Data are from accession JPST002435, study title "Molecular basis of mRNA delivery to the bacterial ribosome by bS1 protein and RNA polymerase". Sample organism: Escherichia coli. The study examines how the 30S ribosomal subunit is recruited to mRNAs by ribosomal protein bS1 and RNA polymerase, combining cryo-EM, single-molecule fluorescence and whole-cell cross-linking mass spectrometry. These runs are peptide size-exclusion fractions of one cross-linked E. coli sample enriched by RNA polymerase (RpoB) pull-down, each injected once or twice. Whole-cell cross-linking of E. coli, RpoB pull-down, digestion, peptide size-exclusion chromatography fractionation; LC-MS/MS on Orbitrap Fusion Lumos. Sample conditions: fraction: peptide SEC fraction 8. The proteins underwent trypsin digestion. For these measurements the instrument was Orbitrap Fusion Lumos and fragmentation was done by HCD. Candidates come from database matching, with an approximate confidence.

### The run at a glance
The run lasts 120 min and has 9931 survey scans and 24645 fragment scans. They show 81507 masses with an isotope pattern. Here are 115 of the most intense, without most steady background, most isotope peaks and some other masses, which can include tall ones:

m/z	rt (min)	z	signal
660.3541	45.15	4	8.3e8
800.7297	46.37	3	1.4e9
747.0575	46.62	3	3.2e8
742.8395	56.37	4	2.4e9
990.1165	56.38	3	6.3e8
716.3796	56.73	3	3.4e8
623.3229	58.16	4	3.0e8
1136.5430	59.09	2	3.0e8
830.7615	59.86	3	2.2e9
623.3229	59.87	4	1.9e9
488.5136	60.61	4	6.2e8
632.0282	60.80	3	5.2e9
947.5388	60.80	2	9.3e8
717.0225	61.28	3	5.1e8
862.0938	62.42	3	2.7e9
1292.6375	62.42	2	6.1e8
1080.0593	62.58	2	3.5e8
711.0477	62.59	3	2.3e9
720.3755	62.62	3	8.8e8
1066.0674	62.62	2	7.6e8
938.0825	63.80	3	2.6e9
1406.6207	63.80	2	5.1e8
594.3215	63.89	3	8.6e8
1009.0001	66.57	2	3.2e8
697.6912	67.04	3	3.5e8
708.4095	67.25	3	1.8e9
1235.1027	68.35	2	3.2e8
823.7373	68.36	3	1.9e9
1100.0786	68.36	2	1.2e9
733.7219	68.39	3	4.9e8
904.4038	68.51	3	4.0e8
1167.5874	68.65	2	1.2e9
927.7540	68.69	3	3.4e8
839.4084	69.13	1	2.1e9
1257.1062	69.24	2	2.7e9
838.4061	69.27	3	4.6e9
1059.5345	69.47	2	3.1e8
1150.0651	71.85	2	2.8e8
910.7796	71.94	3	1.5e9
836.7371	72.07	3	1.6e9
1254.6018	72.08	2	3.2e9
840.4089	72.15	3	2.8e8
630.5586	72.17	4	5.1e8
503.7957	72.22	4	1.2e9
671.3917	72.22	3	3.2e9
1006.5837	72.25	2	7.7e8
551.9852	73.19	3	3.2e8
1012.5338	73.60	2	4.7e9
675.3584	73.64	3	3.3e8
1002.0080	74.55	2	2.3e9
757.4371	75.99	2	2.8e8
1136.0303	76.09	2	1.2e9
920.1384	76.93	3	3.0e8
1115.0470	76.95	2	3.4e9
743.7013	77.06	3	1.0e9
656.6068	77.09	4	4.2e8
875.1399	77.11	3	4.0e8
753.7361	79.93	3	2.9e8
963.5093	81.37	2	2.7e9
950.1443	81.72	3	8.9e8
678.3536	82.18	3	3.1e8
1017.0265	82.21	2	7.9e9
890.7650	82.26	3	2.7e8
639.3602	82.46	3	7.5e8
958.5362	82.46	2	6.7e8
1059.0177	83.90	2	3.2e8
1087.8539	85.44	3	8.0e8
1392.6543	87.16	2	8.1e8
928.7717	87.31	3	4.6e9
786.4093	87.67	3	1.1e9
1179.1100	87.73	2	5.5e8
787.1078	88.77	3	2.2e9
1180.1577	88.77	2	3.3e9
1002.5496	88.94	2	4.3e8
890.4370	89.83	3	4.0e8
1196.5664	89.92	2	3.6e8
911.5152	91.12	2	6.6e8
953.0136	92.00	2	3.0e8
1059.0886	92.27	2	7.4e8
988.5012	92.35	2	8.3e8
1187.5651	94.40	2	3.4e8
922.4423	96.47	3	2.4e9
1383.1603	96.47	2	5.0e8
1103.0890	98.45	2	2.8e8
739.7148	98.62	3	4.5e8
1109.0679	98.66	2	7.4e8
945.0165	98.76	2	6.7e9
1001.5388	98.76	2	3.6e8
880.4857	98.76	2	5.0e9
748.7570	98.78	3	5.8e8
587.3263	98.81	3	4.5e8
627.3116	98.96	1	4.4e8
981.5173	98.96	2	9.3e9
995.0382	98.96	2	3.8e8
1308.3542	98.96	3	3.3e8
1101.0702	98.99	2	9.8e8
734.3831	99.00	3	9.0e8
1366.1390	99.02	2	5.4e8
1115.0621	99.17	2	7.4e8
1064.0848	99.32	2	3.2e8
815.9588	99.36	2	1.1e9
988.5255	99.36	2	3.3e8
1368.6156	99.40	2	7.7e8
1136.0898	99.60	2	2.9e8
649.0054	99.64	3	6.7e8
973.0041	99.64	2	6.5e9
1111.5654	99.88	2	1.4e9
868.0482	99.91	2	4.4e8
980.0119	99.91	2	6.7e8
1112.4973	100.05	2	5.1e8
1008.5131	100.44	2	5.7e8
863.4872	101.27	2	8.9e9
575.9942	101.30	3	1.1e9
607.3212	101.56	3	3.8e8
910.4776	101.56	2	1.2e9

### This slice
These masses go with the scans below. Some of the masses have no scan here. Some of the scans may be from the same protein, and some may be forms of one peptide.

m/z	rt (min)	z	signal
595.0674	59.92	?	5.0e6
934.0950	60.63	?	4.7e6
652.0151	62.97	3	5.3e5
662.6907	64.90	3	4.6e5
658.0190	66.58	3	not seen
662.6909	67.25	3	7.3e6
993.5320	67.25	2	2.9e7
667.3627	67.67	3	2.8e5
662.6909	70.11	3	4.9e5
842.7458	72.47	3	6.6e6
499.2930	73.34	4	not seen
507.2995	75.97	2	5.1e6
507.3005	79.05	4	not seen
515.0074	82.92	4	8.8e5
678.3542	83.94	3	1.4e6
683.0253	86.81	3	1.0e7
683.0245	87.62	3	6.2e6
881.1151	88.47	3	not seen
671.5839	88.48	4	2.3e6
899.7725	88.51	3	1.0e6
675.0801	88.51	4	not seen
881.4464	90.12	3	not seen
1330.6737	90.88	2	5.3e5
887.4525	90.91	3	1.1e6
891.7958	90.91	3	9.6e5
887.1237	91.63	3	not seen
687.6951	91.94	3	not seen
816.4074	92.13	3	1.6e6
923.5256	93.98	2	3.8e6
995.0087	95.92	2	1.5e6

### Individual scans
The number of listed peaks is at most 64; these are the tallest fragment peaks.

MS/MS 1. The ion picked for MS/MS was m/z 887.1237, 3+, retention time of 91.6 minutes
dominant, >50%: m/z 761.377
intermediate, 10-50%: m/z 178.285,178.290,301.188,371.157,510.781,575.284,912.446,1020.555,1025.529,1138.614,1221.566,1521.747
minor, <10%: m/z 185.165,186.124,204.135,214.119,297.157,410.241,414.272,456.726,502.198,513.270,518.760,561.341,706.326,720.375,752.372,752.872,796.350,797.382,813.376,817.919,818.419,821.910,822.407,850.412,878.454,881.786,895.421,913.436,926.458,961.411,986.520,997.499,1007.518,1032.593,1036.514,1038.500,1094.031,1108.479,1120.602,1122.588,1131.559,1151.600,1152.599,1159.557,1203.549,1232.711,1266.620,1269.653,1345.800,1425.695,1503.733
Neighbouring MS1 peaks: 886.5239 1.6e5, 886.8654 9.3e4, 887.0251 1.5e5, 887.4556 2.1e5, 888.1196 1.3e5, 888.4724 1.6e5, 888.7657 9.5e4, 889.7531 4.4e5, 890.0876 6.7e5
Annotation: a2 185.165, y2-H2O 186.124, y2 204.135, internal-PAQ 297.157, y3 301.188, internal-PGTD 371.157, y4 414.272, internal-PGTDM 502.198, y9++ 510.781, y5 561.341, internal-PAQYFL 720.375, y14-H2O++ 752.372, y14-H2O++ M+1 752.872, y14++ 761.377, b8-NH3 796.350, b8 813.376, y15++ 817.919, y15++ M+1 818.419, b9-NH3 895.421, b9 912.446, b10-H2O 1007.518, y9 1020.555, b10 1025.529, b11-H2O 1120.602, b11 1138.614, y10 1151.600, y10 M+1 1152.599, y11 1266.620, y14-H2O 1503.733, y14 1521.747
Peptide: IVDAQGNDVLIPGTDMPAQYFLPGK 0.90
Protein: DNA-directed RNA polymerase subunit beta' (rpoC, P0A8T8)

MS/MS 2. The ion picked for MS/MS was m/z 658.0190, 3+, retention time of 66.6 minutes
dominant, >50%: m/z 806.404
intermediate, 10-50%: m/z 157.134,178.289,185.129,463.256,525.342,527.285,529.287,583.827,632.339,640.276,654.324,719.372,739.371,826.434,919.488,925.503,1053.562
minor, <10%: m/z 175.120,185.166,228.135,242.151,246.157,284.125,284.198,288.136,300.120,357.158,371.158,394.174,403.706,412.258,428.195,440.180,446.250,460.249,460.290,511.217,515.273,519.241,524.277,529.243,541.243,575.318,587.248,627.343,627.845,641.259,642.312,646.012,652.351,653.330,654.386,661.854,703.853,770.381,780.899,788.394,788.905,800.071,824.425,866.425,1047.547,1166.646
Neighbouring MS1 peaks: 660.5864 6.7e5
Annotation: a2 157.134, y1 175.120, b2 185.129, internal-VQ 228.135, internal-QL 242.151, y2 246.157, b3 284.198, y8++ 403.706, b4 412.258, y9++ 460.249, y4 460.290, y10-H2O++ 515.273, y10++ 524.277, b5 525.342, y5 575.318, y6 632.339, b6 654.386, y7 719.372, y15++ 780.899, y8-H2O 788.394, y8 806.404, b8 826.434, y9 919.488, b9 925.503, y10 1047.547, b10 1053.562, b11 1166.646
Peptide: AIVQLEDGVQISSGDTLAR 0.99
Protein: DNA-directed RNA polymerase subunit beta' (rpoC, P0A8T8)

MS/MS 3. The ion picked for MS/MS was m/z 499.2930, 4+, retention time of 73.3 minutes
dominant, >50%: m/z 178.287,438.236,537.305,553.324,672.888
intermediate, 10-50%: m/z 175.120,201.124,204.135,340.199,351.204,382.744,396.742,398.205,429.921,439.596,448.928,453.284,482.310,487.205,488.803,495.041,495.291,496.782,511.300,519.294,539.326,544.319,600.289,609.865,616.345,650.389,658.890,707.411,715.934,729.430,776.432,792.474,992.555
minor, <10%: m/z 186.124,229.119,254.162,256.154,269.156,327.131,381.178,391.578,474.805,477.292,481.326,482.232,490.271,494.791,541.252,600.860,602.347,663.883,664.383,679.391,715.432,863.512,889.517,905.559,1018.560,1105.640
Annotation: y2-H2O 186.124, y2 204.135, b2 254.162, b4++ 256.154, y5++ 269.156, b6++ 340.199, y3 351.204, b7++ 396.742, b12+++ 429.921, y4 438.236, b13+++ 448.928, b8++ 453.284, b9++ 488.803, parent-H2O++++ 494.791, parent-NH3++++ 495.041, parent-NH3++++ M+1 495.291, b4 511.300, y5-H2O 519.294, y5 537.305, b10-H2O++ 544.319, b10++ 553.324, b11-H2O++ 600.860, b11++ 609.865, y6 650.389, b13-H2O++ 663.883, b13-H2O++ M+1 664.383, b13++ 672.888, b6 679.391, y7 707.411, b14++ 729.430, y8 776.432, b7 792.474, y9 889.517, b8 905.559, y10 1018.560, b10 1105.640
Peptide: RPKEPAILAEIS(-18.01)GIVSFGK 0.90
Protein: DNA-directed RNA polymerase subunit beta' (rpoC, P0A8T8)

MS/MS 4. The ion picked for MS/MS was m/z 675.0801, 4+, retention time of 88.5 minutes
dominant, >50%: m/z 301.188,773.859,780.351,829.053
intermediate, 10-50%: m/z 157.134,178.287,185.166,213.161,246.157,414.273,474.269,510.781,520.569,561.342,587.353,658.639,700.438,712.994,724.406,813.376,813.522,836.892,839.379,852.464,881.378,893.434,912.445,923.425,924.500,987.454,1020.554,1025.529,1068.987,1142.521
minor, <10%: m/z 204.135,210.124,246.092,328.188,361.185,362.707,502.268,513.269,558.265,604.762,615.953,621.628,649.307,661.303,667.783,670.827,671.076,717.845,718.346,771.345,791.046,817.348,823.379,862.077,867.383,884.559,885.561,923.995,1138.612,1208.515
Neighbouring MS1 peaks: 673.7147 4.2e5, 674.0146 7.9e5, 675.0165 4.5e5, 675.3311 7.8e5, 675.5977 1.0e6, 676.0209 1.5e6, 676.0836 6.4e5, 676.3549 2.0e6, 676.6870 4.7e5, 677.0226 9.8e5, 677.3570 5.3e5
Compared with scan 1, the neutral mass is about 37.94 Da heavier. The peaks in common include that scan's b10, b11, y2, y3, y4, y5, y9 and y9++. Moved by the same mass, divided by the ion's charge: scan 1's y14++ to 780.351, y15++ to 836.892.
Annotation: a2 185.166, y2 204.135, b2 213.161, y3 301.188, b3 328.188, y6++ 362.707, y4 414.273, y9-NH3++ 502.268, y9++ 510.781, y5 561.342, parent-NH3++++ 670.827, parent-NH3++++ M+1 671.076, y6 724.406, y14-H2O++ 771.345, y14++ 780.351, b8 813.376, y15++ 836.892, y7 852.464, y16++ 893.434, b9 912.445, y9 1020.554, b10 1025.529, b11 1138.612
Peptide: IVDAQGNDVLIPGTDMPAQYFLPGK with a calcium ion in place of two protons (+37.947 Da); the site is not settled 0.90
Protein: DNA-directed RNA polymerase subunit beta' (rpoC, P0A8T8)

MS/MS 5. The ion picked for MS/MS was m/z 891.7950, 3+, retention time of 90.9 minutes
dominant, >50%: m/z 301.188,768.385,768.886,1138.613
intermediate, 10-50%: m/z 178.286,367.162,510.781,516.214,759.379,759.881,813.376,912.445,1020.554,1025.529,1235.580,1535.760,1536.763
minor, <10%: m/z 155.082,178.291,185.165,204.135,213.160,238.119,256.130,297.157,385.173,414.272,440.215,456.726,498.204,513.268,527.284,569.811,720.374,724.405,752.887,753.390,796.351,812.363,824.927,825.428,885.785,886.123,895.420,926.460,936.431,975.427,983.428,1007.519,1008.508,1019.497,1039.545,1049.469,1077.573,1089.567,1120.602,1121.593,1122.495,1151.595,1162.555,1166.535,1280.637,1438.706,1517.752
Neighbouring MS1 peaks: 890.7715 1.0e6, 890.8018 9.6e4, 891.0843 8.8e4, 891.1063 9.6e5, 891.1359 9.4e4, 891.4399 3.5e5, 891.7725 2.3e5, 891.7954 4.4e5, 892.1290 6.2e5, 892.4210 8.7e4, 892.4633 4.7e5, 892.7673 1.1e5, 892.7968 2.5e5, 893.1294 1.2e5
Annotation: none made
Peptide: unassigned

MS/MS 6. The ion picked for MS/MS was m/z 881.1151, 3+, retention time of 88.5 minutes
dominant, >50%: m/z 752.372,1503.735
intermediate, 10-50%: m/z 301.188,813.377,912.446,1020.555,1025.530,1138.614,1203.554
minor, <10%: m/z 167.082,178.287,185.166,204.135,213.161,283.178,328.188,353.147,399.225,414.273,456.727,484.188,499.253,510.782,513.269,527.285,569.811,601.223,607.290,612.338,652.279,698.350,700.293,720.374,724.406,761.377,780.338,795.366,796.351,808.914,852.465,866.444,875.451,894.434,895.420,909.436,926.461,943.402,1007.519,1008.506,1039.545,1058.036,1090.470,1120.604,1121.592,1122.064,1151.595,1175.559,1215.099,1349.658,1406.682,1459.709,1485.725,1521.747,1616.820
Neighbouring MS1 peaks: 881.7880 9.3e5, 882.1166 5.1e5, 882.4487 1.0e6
Annotation: a2 185.166, y2 204.135, b2 213.161, y3-H2O 283.178, y3 301.188, b3 328.188, internal-PGT(-18.01)D 353.147, b4 399.225, y4 414.273, internal-PGT(-18.01)DM 484.188, y9++ 510.782, b5 527.285, internal-PAQYF 607.290, b7 698.350, internal-PAQYFL 720.374, y6 724.406, y14++ 752.372, b8-H2O 795.366, b8-NH3 796.351, y15++ 808.914, b8 813.377, y7 852.465, parent-NH3+++ 875.451, b9-H2O 894.434, b9-NH3 895.420, b9 912.446, b10-H2O 1007.519, b10-NH3 1008.506, y9 1020.555, b10 1025.530, y20++ 1058.036, b11-H2O 1120.604, b11-NH3 1121.592, y21++ 1122.064, b11 1138.614, y10 1151.595, y23++ 1215.099, y12 1349.658, y13 1406.682, y14-H2O 1485.725, y14 1503.735, y15 1616.820
Peptide: IVDAQGNDVLIPGT(-18.01)DMPAQYFLPGK 0.50; else IVDAQGNDVLIPGTD(-18.01)MPAQYFLPGK 0.40
Protein: DNA-directed RNA polymerase subunit beta' (rpoC, P0A8T8)

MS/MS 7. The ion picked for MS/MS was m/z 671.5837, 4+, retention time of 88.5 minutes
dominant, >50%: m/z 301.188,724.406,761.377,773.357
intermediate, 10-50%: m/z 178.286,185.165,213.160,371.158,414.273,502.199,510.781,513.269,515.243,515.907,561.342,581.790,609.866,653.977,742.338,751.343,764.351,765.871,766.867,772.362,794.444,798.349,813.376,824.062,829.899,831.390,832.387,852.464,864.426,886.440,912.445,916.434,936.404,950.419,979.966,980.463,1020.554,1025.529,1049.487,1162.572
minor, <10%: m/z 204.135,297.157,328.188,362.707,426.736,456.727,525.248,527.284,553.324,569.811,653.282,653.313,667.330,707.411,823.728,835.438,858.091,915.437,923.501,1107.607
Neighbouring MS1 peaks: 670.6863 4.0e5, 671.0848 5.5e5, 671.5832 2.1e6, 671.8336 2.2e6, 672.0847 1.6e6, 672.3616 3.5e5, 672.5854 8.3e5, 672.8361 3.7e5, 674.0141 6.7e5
Relative to scan 1, the neutral mass is about 23.96 Da heavier. Shared peaks include scan 1's b9, b10, y2, y3, y4, y5, y9 and y9++. Moved by the same mass, divided by the ion's charge: that scan's y14++ to 773.357, y15++ to 829.899.
Annotation: a2 185.165, y2 204.135, b2 213.160, internal-PAQ 297.157, y3 301.188, b3 328.188, y6++ 362.707, y4 414.273, y7++ 426.736, y9++ 510.781, b5 527.284, y5 561.342, parent-NH3++++ 667.330, y6 724.406, y14-H2O++ 764.351, y14++ 773.357, b8 813.376, y15++ 829.899, y7-NH3 835.438, y7 852.464, y16++ 886.440, b9 912.445, y8 923.501, y9 1020.554, b10 1025.529
Peptide: IVDAQGNDVLIPGTDMPAQYFLPGK + an aluminium ion in place of three protons (+23.958 Da) (site open) 0.90
Protein: DNA-directed RNA polymerase subunit beta' (rpoC, P0A8T8)

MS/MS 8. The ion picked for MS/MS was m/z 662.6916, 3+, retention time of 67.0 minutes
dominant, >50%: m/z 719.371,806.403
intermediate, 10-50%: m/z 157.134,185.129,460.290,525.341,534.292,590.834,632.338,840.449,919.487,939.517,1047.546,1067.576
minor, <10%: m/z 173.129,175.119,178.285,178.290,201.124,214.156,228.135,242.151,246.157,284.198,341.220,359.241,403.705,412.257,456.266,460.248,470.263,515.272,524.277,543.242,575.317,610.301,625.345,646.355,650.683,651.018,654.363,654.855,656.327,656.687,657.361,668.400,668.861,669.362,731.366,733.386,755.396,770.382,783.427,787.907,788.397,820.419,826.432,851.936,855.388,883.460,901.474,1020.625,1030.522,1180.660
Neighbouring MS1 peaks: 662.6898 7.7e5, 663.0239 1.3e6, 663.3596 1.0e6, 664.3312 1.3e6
Compared with scan 2, the neutral mass is about 14.02 Da heavier. Shared peaks include scan 2's y6, y7, y8, y8++, y9, y9++, y10 and y10++. Shifted by that mass: that scan's b6 to 668.400, b8 to 840.449, b9 to 939.517, b10 to 1067.576, b11 to 1180.660.
Annotation: a2 157.134, internal-IS-CO 173.129, y1 175.119, b2 185.129, internal-IS 201.124, internal-QL-CO 214.156, internal-VQ 228.135, internal-QL 242.151, y2 246.157, b3 284.198, internal-IVQ 341.220, y3 359.241, y8++ 403.705, b4 412.257, y9++ 460.248, y4 460.290, y10-H2O++ 515.272, y10++ 524.277, b5 525.341, y5 575.317, y6 632.338, parent-H2O+++ 656.687, b6 668.400, y7 719.371, y14++ 731.366, b7 783.427, y15++ 787.907, y8-H2O 788.397, y8 806.403, b8 840.449, y16++ 851.936, y17++ 901.474, y9 919.487, b9 939.517, y10-NH3 1030.522, y10 1047.546, b10 1067.576, b11 1180.660
Peptide: AIVQLE(+14.02)DGVQISSGDTLAR 0.85
Protein: DNA-directed RNA polymerase subunit beta' (rpoC, P0A8T8)

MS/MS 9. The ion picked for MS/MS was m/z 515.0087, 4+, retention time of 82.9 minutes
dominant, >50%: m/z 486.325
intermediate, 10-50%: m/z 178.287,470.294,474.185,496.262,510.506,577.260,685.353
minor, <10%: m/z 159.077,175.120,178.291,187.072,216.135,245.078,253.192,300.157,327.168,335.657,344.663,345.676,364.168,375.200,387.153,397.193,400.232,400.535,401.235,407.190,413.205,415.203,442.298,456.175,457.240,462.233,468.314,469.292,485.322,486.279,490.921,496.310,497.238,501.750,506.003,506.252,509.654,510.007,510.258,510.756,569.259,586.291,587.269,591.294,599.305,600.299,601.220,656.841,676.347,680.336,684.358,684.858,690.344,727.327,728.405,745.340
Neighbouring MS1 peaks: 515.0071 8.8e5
Annotation: none made
Peptide: no confident match

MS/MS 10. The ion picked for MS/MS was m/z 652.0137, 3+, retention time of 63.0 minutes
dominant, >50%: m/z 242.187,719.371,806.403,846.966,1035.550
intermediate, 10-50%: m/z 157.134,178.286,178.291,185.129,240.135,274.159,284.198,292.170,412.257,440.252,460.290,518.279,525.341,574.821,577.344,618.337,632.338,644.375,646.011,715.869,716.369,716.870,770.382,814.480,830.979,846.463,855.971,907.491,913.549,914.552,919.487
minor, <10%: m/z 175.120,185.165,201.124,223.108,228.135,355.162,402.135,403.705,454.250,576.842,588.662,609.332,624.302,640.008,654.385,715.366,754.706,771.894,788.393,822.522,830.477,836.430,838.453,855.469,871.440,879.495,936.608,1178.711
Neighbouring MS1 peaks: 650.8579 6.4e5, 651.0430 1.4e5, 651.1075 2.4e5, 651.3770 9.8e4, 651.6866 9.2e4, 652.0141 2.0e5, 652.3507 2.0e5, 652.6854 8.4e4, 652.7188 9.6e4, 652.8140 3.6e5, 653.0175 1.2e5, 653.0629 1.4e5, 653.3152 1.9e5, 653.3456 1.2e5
Compared with scan 2, the neutral mass is about 18.02 Da lighter. The peaks in common include that scan's b6, y1, y4, y6, y7, y8, y8++ and y9. Shifted by that mass, divided by the ion's charge: that scan's b9 to 907.491, b10 to 1035.550, y15++ to 771.894.
Annotation: a2 157.134, y1 175.120, b2 185.129, b3 284.198, y8++ 403.705, b4 412.257, y4 460.290, b5 525.341, y6 632.338, parent-H2O+++ 646.011, b6 654.385, y7 719.371, y15++ 771.894, y8-H2O 788.393, y8 806.403, a9 879.495, b9 907.491, y9 919.487, b10 1035.550
Peptide: AIVQLED(-18.01)GVQISSGDTLAR 0.80; else AIVQLE(-18.01)DGVQISSGDTLAR 0.05
Protein: DNA-directed RNA polymerase subunit beta' (rpoC, P0A8T8)

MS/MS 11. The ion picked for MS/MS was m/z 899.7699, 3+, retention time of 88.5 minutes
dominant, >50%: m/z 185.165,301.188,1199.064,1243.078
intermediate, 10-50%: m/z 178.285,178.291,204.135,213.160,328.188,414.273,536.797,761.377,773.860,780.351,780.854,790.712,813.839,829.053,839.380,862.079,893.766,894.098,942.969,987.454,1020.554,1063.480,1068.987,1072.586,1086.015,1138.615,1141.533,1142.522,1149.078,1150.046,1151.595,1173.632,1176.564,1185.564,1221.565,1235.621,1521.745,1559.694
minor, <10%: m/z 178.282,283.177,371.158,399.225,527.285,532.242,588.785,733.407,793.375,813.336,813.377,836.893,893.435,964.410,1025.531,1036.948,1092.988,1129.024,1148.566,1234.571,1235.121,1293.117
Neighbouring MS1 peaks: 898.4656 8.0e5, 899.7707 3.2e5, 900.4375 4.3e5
Annotation: none made
Peptide: no peptide assigned

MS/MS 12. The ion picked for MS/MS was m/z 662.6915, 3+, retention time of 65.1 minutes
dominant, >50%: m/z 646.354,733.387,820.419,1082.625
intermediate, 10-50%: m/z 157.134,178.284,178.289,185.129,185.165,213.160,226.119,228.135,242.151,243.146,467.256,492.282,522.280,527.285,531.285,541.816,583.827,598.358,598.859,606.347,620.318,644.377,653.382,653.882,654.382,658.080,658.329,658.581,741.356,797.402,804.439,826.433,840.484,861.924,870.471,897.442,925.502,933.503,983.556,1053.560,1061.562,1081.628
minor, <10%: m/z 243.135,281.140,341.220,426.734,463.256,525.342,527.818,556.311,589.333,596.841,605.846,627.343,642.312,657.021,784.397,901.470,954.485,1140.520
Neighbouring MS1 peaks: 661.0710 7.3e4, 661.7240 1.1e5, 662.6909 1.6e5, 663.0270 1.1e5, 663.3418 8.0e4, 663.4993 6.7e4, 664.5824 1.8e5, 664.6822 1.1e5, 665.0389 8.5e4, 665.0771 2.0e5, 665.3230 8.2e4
Annotation: none made
Peptide: no reliable match

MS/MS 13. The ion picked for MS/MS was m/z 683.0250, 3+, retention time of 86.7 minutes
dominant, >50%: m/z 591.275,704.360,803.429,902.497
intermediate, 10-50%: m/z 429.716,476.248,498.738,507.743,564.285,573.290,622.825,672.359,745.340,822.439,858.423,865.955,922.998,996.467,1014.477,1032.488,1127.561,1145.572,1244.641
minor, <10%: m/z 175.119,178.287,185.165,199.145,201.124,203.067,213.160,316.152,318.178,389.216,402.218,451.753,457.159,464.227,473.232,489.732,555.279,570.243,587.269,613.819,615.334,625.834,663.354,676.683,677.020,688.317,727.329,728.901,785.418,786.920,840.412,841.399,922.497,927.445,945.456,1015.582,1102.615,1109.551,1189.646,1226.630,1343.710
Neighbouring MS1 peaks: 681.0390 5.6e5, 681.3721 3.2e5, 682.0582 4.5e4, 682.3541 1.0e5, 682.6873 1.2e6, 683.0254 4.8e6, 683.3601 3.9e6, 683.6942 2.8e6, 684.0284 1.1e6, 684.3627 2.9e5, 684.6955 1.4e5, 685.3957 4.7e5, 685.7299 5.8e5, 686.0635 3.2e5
Annotation: y1 175.119, internal-LV-CO 185.165, internal-VV 199.145, internal-LS 201.124, internal-DS 203.067, internal-LV 213.160, internal-LDS 316.152, y2 318.178, y3 389.216, y7++ 402.218, y8++ 451.753, b4-NH3 457.159, y4 476.248, b5-NH3 570.243, b5 587.269, y5 591.275, parent-H2O+++ 677.020, b6 688.317, y6 704.360, b7-H2O 727.329, b7 745.340, y7-H2O 785.418, y7 803.429, b8-H2O 840.412, b8-NH3 841.399, b8 858.423, y8 902.497, b9-H2O 927.445, b9 945.456, b10-H2O 1014.477, y9 1015.582, b10 1032.488, y10 1102.615, b11-H2O 1127.561, b11 1145.572, y11 1189.646, b12-H2O 1226.630, b12 1244.641, b13 1343.710
Peptide: QTDELTGLSSLVVLDSAE(+14.02)R 0.90
Protein: DNA-directed RNA polymerase subunit beta' (rpoC, P0A8T8)

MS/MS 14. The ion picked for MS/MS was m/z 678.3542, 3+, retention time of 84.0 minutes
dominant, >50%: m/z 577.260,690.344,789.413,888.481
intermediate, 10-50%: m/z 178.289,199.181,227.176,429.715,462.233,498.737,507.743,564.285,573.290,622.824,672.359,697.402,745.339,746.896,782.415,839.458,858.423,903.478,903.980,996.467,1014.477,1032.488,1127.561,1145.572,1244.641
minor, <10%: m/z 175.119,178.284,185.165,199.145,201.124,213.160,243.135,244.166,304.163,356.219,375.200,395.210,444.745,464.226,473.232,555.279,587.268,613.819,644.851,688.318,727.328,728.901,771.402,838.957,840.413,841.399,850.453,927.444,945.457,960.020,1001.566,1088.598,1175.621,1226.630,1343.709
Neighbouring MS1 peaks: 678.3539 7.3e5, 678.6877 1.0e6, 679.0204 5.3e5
Relative to scan 13, this peptide measures about 14.01 Da lighter. Shared peaks include that scan's b7, b8, b9, b10, b11, b12, b13 and y1. Shifted by that mass: that scan's y2 to 304.163, y3 to 375.200, y4 to 462.233, y5 to 577.260, y6 to 690.344.
Annotation: y1 175.119, internal-LV-CO 185.165, internal-VV 199.145, internal-LS 201.124, internal-LV 213.160, internal-EL 243.135, y2 304.163, y3 375.200, y7++ 395.210, y8++ 444.745, y4 462.233, y5 577.260, b5 587.268, b6 688.318, y6 690.344, b7-H2O 727.328, b7 745.339, y7-H2O 771.402, y7 789.413, b8-H2O 840.413, b8-NH3 841.399, b8 858.423, y8 888.481, b9-H2O 927.444, b9 945.457, y9 1001.566, b10-H2O 1014.477, b10 1032.488, y10 1088.598, b11-H2O 1127.561, b11 1145.572, y11 1175.621, b12-H2O 1226.630, b12 1244.641, b13 1343.709
Peptide: QTDELTGLSSLVVLDSAER 0.99
Protein: DNA-directed RNA polymerase subunit beta' (rpoC, P0A8T8)

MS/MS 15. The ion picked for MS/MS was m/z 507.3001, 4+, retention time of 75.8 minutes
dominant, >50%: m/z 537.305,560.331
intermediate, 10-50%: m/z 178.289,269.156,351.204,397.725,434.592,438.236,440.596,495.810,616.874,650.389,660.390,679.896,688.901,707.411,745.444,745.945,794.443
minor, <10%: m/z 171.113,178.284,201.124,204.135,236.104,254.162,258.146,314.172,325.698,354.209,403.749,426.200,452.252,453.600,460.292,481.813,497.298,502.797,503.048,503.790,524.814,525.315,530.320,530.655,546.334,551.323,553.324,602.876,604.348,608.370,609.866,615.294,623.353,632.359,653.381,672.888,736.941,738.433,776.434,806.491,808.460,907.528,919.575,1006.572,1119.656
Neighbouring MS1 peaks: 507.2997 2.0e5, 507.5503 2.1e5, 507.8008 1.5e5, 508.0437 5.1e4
Relative to scan 3, the neutral mass is about 32.03 Da heavier. Recurring here: scan 3's b2, y2, y3, y4, y5, y5++, y6 and y7. Shifted by that mass, divided by the ion's charge: scan 3's b12+++ to 440.596, b13++ to 688.901, b14++ to 745.444.
Annotation: internal-GI 171.113, internal-IS 201.124, y2 204.135, b2 254.162, internal-ISG 258.146, y5++ 269.156, internal-LAE 314.172, y6++ 325.698, y3 351.204, y7++ 354.209, y8++ 397.725, b7++ 403.749, y4 438.236, b12+++ 440.596, b8++ 460.292, b9++ 495.810, b14+++ 497.298, parent-H2O++++ 502.797, parent-NH3++++ 503.048, b4 525.315, b15+++ 530.320, b15+++ M+1 530.655, y5 537.305, b10-H2O++ 551.323, b10++ 560.331, b11++ 616.874, y6 650.389, b12++ 660.390, b13-H2O++ 679.896, b13++ 688.901, y7 707.411, b14++ 745.444, b14++ M+1 745.945, y8-H2O 776.434, y8 794.443, b7 806.491, y9 907.528, b8 919.575, b10 1119.656
Peptide: RPKE(+14.02)PAILAEISGIVSFGK 0.75; else RPK(+14.02)EPAILAEISGIVSFGK 0.10; else R(+14.02)PKEPAILAEISGIVSFGK 0.05
Protein: DNA-directed RNA polymerase subunit beta' (rpoC, P0A8T8)

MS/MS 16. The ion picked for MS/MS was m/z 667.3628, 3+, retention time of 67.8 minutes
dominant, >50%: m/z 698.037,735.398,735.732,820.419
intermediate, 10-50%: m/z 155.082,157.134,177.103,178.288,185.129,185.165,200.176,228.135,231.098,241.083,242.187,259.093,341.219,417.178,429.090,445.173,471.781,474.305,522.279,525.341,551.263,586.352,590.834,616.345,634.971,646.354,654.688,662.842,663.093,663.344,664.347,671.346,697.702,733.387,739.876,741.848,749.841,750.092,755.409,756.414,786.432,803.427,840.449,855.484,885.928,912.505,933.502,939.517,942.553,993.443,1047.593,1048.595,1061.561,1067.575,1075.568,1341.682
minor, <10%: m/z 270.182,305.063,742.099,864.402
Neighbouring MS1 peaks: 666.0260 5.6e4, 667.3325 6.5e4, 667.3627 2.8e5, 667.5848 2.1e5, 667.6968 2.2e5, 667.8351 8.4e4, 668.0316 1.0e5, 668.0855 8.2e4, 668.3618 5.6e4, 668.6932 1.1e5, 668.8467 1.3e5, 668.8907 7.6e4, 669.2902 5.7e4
Annotation: a2 157.134, b2 185.129, internal-IVQ 341.219, y4 474.305, y10-H2O++ 522.279, b5 525.341, y6 646.354, y7 733.387, y8 820.419, b8 840.449, y9 933.502, b9 939.517, y10 1061.561, b10 1067.575
Peptide: AIVQLE(+14.02)DGVQISSGDTLAR(+14.02) 0.50; else AIVQLED(+14.02)GVQISSGDTLAR(+14.02) 0.20; else AIVQLE(+14.02)DGVQISSGD(+14.02)TLAR 0.10; else AIVQLED(+14.02)GVQISSGD(+14.02)TLAR 0.05
Protein: DNA-directed RNA polymerase subunit beta' (rpoC, P0A8T8)

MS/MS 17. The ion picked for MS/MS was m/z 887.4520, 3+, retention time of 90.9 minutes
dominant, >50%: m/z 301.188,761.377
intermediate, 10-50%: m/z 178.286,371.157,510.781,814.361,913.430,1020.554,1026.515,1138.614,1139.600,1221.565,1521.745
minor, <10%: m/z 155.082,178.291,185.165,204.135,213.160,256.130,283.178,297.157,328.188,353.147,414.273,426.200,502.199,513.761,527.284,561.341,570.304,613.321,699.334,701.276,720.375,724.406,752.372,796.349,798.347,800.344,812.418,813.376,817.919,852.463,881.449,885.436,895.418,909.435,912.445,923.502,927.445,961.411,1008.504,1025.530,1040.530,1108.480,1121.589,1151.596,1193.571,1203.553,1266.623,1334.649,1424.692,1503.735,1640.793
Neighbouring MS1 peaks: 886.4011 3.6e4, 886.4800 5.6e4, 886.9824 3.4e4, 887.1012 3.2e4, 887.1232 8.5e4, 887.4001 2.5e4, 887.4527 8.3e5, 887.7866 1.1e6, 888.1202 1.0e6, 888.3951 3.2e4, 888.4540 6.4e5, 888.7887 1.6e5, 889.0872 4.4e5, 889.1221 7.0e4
Relative to scan 1, the neutral mass is about 0.98 Da heavier. The peaks in common include scan 1's y5, y9, y9++, y10, y11, y14, y14++ and y15++. Shifted by that mass: that scan's b8 to 814.361, b9 to 913.430, b10 to 1026.515, b11 to 1139.600.
Annotation: internal-PG 155.082, a2 185.165, y2 204.135, b2 213.160, internal-PGT 256.130, y3-H2O 283.178, internal-PAQ 297.157, y3 301.188, b3 328.188, internal-PGTD 371.157, y4 414.273, internal-PGTDM 502.199, y9++ 510.781, b5 527.284, y5 561.341, b7 699.334, internal-PAQYFL 720.375, y6 724.406, y14-H2O++ 752.372, y14++ 761.377, b8-H2O 796.349, b8 814.361, y15++ 817.919, y7 852.463, parent-H2O+++ 881.449, a9 885.436, b9-H2O 895.418, b9 913.430, y8 923.502, b10-H2O 1008.504, y9 1020.554, b10 1026.515, b11-H2O 1121.589, b11 1139.600, y10 1151.596, y11 1266.623, y13 1424.692, y14-H2O 1503.735, y14 1521.745, b16 1640.793
Peptide: IVDAQGN(+0.98)DVLIPGTDMPAQYFLPGK 0.95
Protein: DNA-directed RNA polymerase subunit beta' (rpoC, P0A8T8)

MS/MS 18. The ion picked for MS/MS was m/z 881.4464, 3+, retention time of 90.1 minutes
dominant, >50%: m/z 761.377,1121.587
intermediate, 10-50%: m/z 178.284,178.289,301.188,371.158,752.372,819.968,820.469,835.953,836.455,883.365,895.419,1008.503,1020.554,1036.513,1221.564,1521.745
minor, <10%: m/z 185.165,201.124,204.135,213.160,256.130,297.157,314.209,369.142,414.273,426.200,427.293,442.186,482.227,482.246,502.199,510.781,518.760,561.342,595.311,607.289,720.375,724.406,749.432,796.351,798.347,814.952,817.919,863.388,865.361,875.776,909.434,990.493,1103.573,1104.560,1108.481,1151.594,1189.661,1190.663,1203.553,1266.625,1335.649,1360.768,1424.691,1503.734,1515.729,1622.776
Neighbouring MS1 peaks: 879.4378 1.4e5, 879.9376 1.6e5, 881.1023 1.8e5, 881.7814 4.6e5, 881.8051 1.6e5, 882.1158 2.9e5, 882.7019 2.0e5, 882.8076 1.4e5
Relative to scan 1, this peptide measures about 17.03 Da lighter. Recurring here: that scan's y5, y9, y9++, y10, y11, y14, y14++ and y15++. Shifted by that mass: scan 1's b8 to 796.351, b9 to 895.419, b10 to 1008.503, b11 to 1121.587.
Annotation: a2 185.165, y2 204.135, b2 213.160, internal-PGT 256.130, internal-PAQ 297.157, y3 301.188, internal-GN(-17.03)DV 369.142, internal-PGTD 371.158, y4 414.273, internal-PGTDM 502.199, y9++ 510.781, y5 561.342, internal-PAQYF 607.289, internal-PAQYFL 720.375, y6 724.406, y14-H2O++ 752.372, y14++ 761.377, b8 796.351, y15++ 817.919, parent-NH3+++ 875.776, b9 895.419, b10-H2O 990.493, b10 1008.503, y9 1020.554, b11-H2O 1103.573, b11-NH3 1104.560, b11 1121.587, y10 1151.594, y11 1266.625, y13 1424.691, y14-H2O 1503.734, y14 1521.745, b16 1622.776
Peptide: IVDAQGN(-17.03)DVLIPGTDMPAQYFLPGK 0.55; else IVDAQ(-17.03)GNDVLIPGTDMPAQYFLPGK 0.15
Protein: DNA-directed RNA polymerase subunit beta' (rpoC, P0A8T8), if the peptide is right

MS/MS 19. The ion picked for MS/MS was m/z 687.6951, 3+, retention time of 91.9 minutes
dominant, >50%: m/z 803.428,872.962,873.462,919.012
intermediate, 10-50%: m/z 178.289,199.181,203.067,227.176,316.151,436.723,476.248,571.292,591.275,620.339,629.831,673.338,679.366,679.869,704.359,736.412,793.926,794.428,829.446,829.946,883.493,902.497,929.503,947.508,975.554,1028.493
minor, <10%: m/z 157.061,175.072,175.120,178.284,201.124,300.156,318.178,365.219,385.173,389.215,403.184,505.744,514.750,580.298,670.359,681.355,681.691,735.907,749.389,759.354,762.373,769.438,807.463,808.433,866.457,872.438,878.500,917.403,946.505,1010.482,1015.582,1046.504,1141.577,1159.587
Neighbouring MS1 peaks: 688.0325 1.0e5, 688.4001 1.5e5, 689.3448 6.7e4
Annotation: none made
Peptide: not identified

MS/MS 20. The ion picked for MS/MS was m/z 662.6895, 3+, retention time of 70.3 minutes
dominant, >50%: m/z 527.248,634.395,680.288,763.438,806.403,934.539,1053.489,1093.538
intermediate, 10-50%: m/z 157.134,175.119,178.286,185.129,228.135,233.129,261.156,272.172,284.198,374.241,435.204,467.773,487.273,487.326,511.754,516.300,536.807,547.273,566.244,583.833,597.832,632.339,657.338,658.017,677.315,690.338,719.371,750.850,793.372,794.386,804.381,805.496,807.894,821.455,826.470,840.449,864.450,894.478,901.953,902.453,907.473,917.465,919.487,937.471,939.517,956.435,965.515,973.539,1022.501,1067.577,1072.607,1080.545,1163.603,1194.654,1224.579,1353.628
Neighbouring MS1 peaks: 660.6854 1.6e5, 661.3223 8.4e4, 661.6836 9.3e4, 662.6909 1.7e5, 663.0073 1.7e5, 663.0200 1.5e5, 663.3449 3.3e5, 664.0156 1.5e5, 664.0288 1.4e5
Annotation: none made
Peptide: no confident match

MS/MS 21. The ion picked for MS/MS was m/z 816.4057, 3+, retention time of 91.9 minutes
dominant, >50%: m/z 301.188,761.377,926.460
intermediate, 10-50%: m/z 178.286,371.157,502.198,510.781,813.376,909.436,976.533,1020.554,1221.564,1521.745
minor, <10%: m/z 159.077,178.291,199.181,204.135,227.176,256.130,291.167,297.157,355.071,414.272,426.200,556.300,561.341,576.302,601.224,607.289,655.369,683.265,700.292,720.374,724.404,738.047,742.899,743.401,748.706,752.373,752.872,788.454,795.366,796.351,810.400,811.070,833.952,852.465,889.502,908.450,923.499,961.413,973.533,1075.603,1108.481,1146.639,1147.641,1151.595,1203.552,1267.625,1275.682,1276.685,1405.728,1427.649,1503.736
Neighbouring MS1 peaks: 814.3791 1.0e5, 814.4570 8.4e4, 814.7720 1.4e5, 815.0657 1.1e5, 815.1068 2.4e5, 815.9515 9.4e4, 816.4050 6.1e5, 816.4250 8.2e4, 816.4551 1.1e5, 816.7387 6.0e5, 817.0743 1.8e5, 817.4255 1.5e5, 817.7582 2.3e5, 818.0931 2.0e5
Against scan 1, the neutral mass is about 212.15 Da lighter. The peaks in common include scan 1's y3, y4, y5, y9, y9++, y10, y14 and y14++. Moved by the same mass: scan 1's b8 to 601.224 (b6 here), b9 to 700.292 (b7 here), b10 to 813.376 (b8 here), b11 to 926.460 (b9 here).
Annotation: a2 159.077, internal-LI-CO 199.181, y2 204.135, internal-LI 227.176, internal-PGT 256.130, internal-PAQ 297.157, y3 301.188, internal-PGTD 371.157, y4 414.272, internal-PGTDM 502.198, y9++ 510.781, y5 561.341, y10++ 576.302, b6 601.224, internal-PAQYF 607.289, b7-NH3 683.265, b7 700.292, internal-PAQYFL 720.374, y6 724.404, y14-H2O++ 752.373, y14-H2O++ M+1 752.872, y14++ 761.377, b8-H2O 795.366, b8-NH3 796.351, parent-H2O+++ 810.400, b8 813.376, y7 852.465, b9-H2O 908.450, b9-NH3 909.436, y8 923.499, b9 926.460, y9 1020.554, y10 1151.595, b14 1427.649, y14-H2O 1503.736, y14 1521.745
Peptide: DAQGNDVLIPGTDMPAQYFLPGK 0.99
Protein: DNA-directed RNA polymerase subunit beta' (rpoC, P0A8T8)

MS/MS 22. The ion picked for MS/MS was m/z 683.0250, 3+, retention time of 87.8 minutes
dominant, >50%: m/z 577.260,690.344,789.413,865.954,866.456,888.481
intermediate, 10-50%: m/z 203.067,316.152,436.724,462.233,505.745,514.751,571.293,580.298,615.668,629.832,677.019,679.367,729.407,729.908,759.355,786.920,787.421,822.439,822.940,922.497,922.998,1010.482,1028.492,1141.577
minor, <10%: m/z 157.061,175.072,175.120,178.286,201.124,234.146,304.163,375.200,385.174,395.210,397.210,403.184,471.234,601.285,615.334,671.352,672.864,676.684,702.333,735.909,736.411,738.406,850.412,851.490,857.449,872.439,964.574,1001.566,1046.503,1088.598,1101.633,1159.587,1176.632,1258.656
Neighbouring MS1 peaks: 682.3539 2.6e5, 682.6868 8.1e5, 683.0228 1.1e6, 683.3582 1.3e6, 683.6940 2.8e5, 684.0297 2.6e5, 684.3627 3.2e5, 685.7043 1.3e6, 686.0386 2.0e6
Annotation: none made
Peptide: unassigned

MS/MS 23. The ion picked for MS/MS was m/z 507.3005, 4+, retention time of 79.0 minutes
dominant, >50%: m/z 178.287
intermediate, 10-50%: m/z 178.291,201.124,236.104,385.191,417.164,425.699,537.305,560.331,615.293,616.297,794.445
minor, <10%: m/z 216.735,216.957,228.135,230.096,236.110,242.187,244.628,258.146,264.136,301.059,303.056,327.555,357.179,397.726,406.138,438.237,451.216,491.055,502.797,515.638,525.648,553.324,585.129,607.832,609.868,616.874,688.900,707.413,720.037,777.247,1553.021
Annotation: internal-ISG 258.146, y8++ 397.726, y4 438.237, parent-H2O++++ 502.797, y5 537.305, b10++ 560.331, b11++ 616.874, b13++ 688.900, y7 707.413, y8 794.445
Peptide: RPKE(+14.02)PAILAEISGIVSFGK 0.15; else RPKEPAILAE(+14.02)ISGIVSFGK 0.15; else R(+14.02)PKEPAILAEISGIVSFGK 0.10
Protein: DNA-directed RNA polymerase subunit beta' (rpoC, P0A8T8), if the peptide is right

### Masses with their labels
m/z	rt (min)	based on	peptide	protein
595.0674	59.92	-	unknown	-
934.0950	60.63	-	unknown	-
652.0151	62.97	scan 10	AIVQLED(-18.01)GVQISSGDTLAR (site uncertain)	rpoC
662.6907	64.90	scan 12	unknown	-
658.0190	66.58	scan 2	AIVQLEDGVQISSGDTLAR	rpoC
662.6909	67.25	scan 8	AIVQLE(+14.02)DGVQISSGDTLAR	rpoC
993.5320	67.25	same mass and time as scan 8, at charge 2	AIVQLE(+14.02)DGVQISSGDTLAR	rpoC
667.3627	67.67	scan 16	AIVQLE(+14.02)DGVQISSGDTLAR(+14.02) (site uncertain)	rpoC
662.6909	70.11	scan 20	unknown	-
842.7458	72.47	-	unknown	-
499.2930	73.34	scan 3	RPKEPAILAEIS(-18.01)GIVSFGK	rpoC
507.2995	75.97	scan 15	RPKE(+14.02)PAILAEISGIVSFGK (site uncertain)	rpoC
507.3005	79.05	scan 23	RPKE(+14.02)PAILAEISGIVSFGK (only a guess)	rpoC, if the peptide is right
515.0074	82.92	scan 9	unknown	-
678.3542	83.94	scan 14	QTDELTGLSSLVVLDSAER	rpoC
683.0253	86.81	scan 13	QTDELTGLSSLVVLDSAE(+14.02)R	rpoC
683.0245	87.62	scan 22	unknown	-
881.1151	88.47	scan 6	IVDAQGNDVLIPGT(-18.01)DMPAQYFLPGK (site uncertain)	rpoC
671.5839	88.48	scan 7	IVDAQGNDVLIPGTDMPAQYFLPGK + an aluminium ion in place of three protons (+23.958 Da) (site open)	rpoC
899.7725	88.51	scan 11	unknown	-
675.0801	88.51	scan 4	IVDAQGNDVLIPGTDMPAQYFLPGK plus a calcium ion in place of two protons (+37.947 Da), site not determined	rpoC
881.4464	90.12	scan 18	IVDAQGN(-17.03)DVLIPGTDMPAQYFLPGK (uncertain)	rpoC, if the peptide is right
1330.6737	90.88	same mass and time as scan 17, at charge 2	IVDAQGN(+0.98)DVLIPGTDMPAQYFLPGK	rpoC
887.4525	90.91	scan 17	IVDAQGN(+0.98)DVLIPGTDMPAQYFLPGK	rpoC
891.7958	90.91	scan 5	unknown	-
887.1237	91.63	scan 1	IVDAQGNDVLIPGTDMPAQYFLPGK	rpoC
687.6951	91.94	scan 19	unknown	-
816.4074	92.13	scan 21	DAQGNDVLIPGTDMPAQYFLPGK	rpoC
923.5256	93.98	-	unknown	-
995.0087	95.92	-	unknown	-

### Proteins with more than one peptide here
- Scans 1, 2, 3, 4, 6, 7, 8, 10, 13, 14, 15, 16, 17 and 21: 5 peptides of DNA-directed RNA polymerase subunit beta' (rpoC, P0A8T8). These scans cover residues 1049-1067, 1080-1123 and 1149-1167 of its 1407 residues. Scans 18 and 23 may belong here too.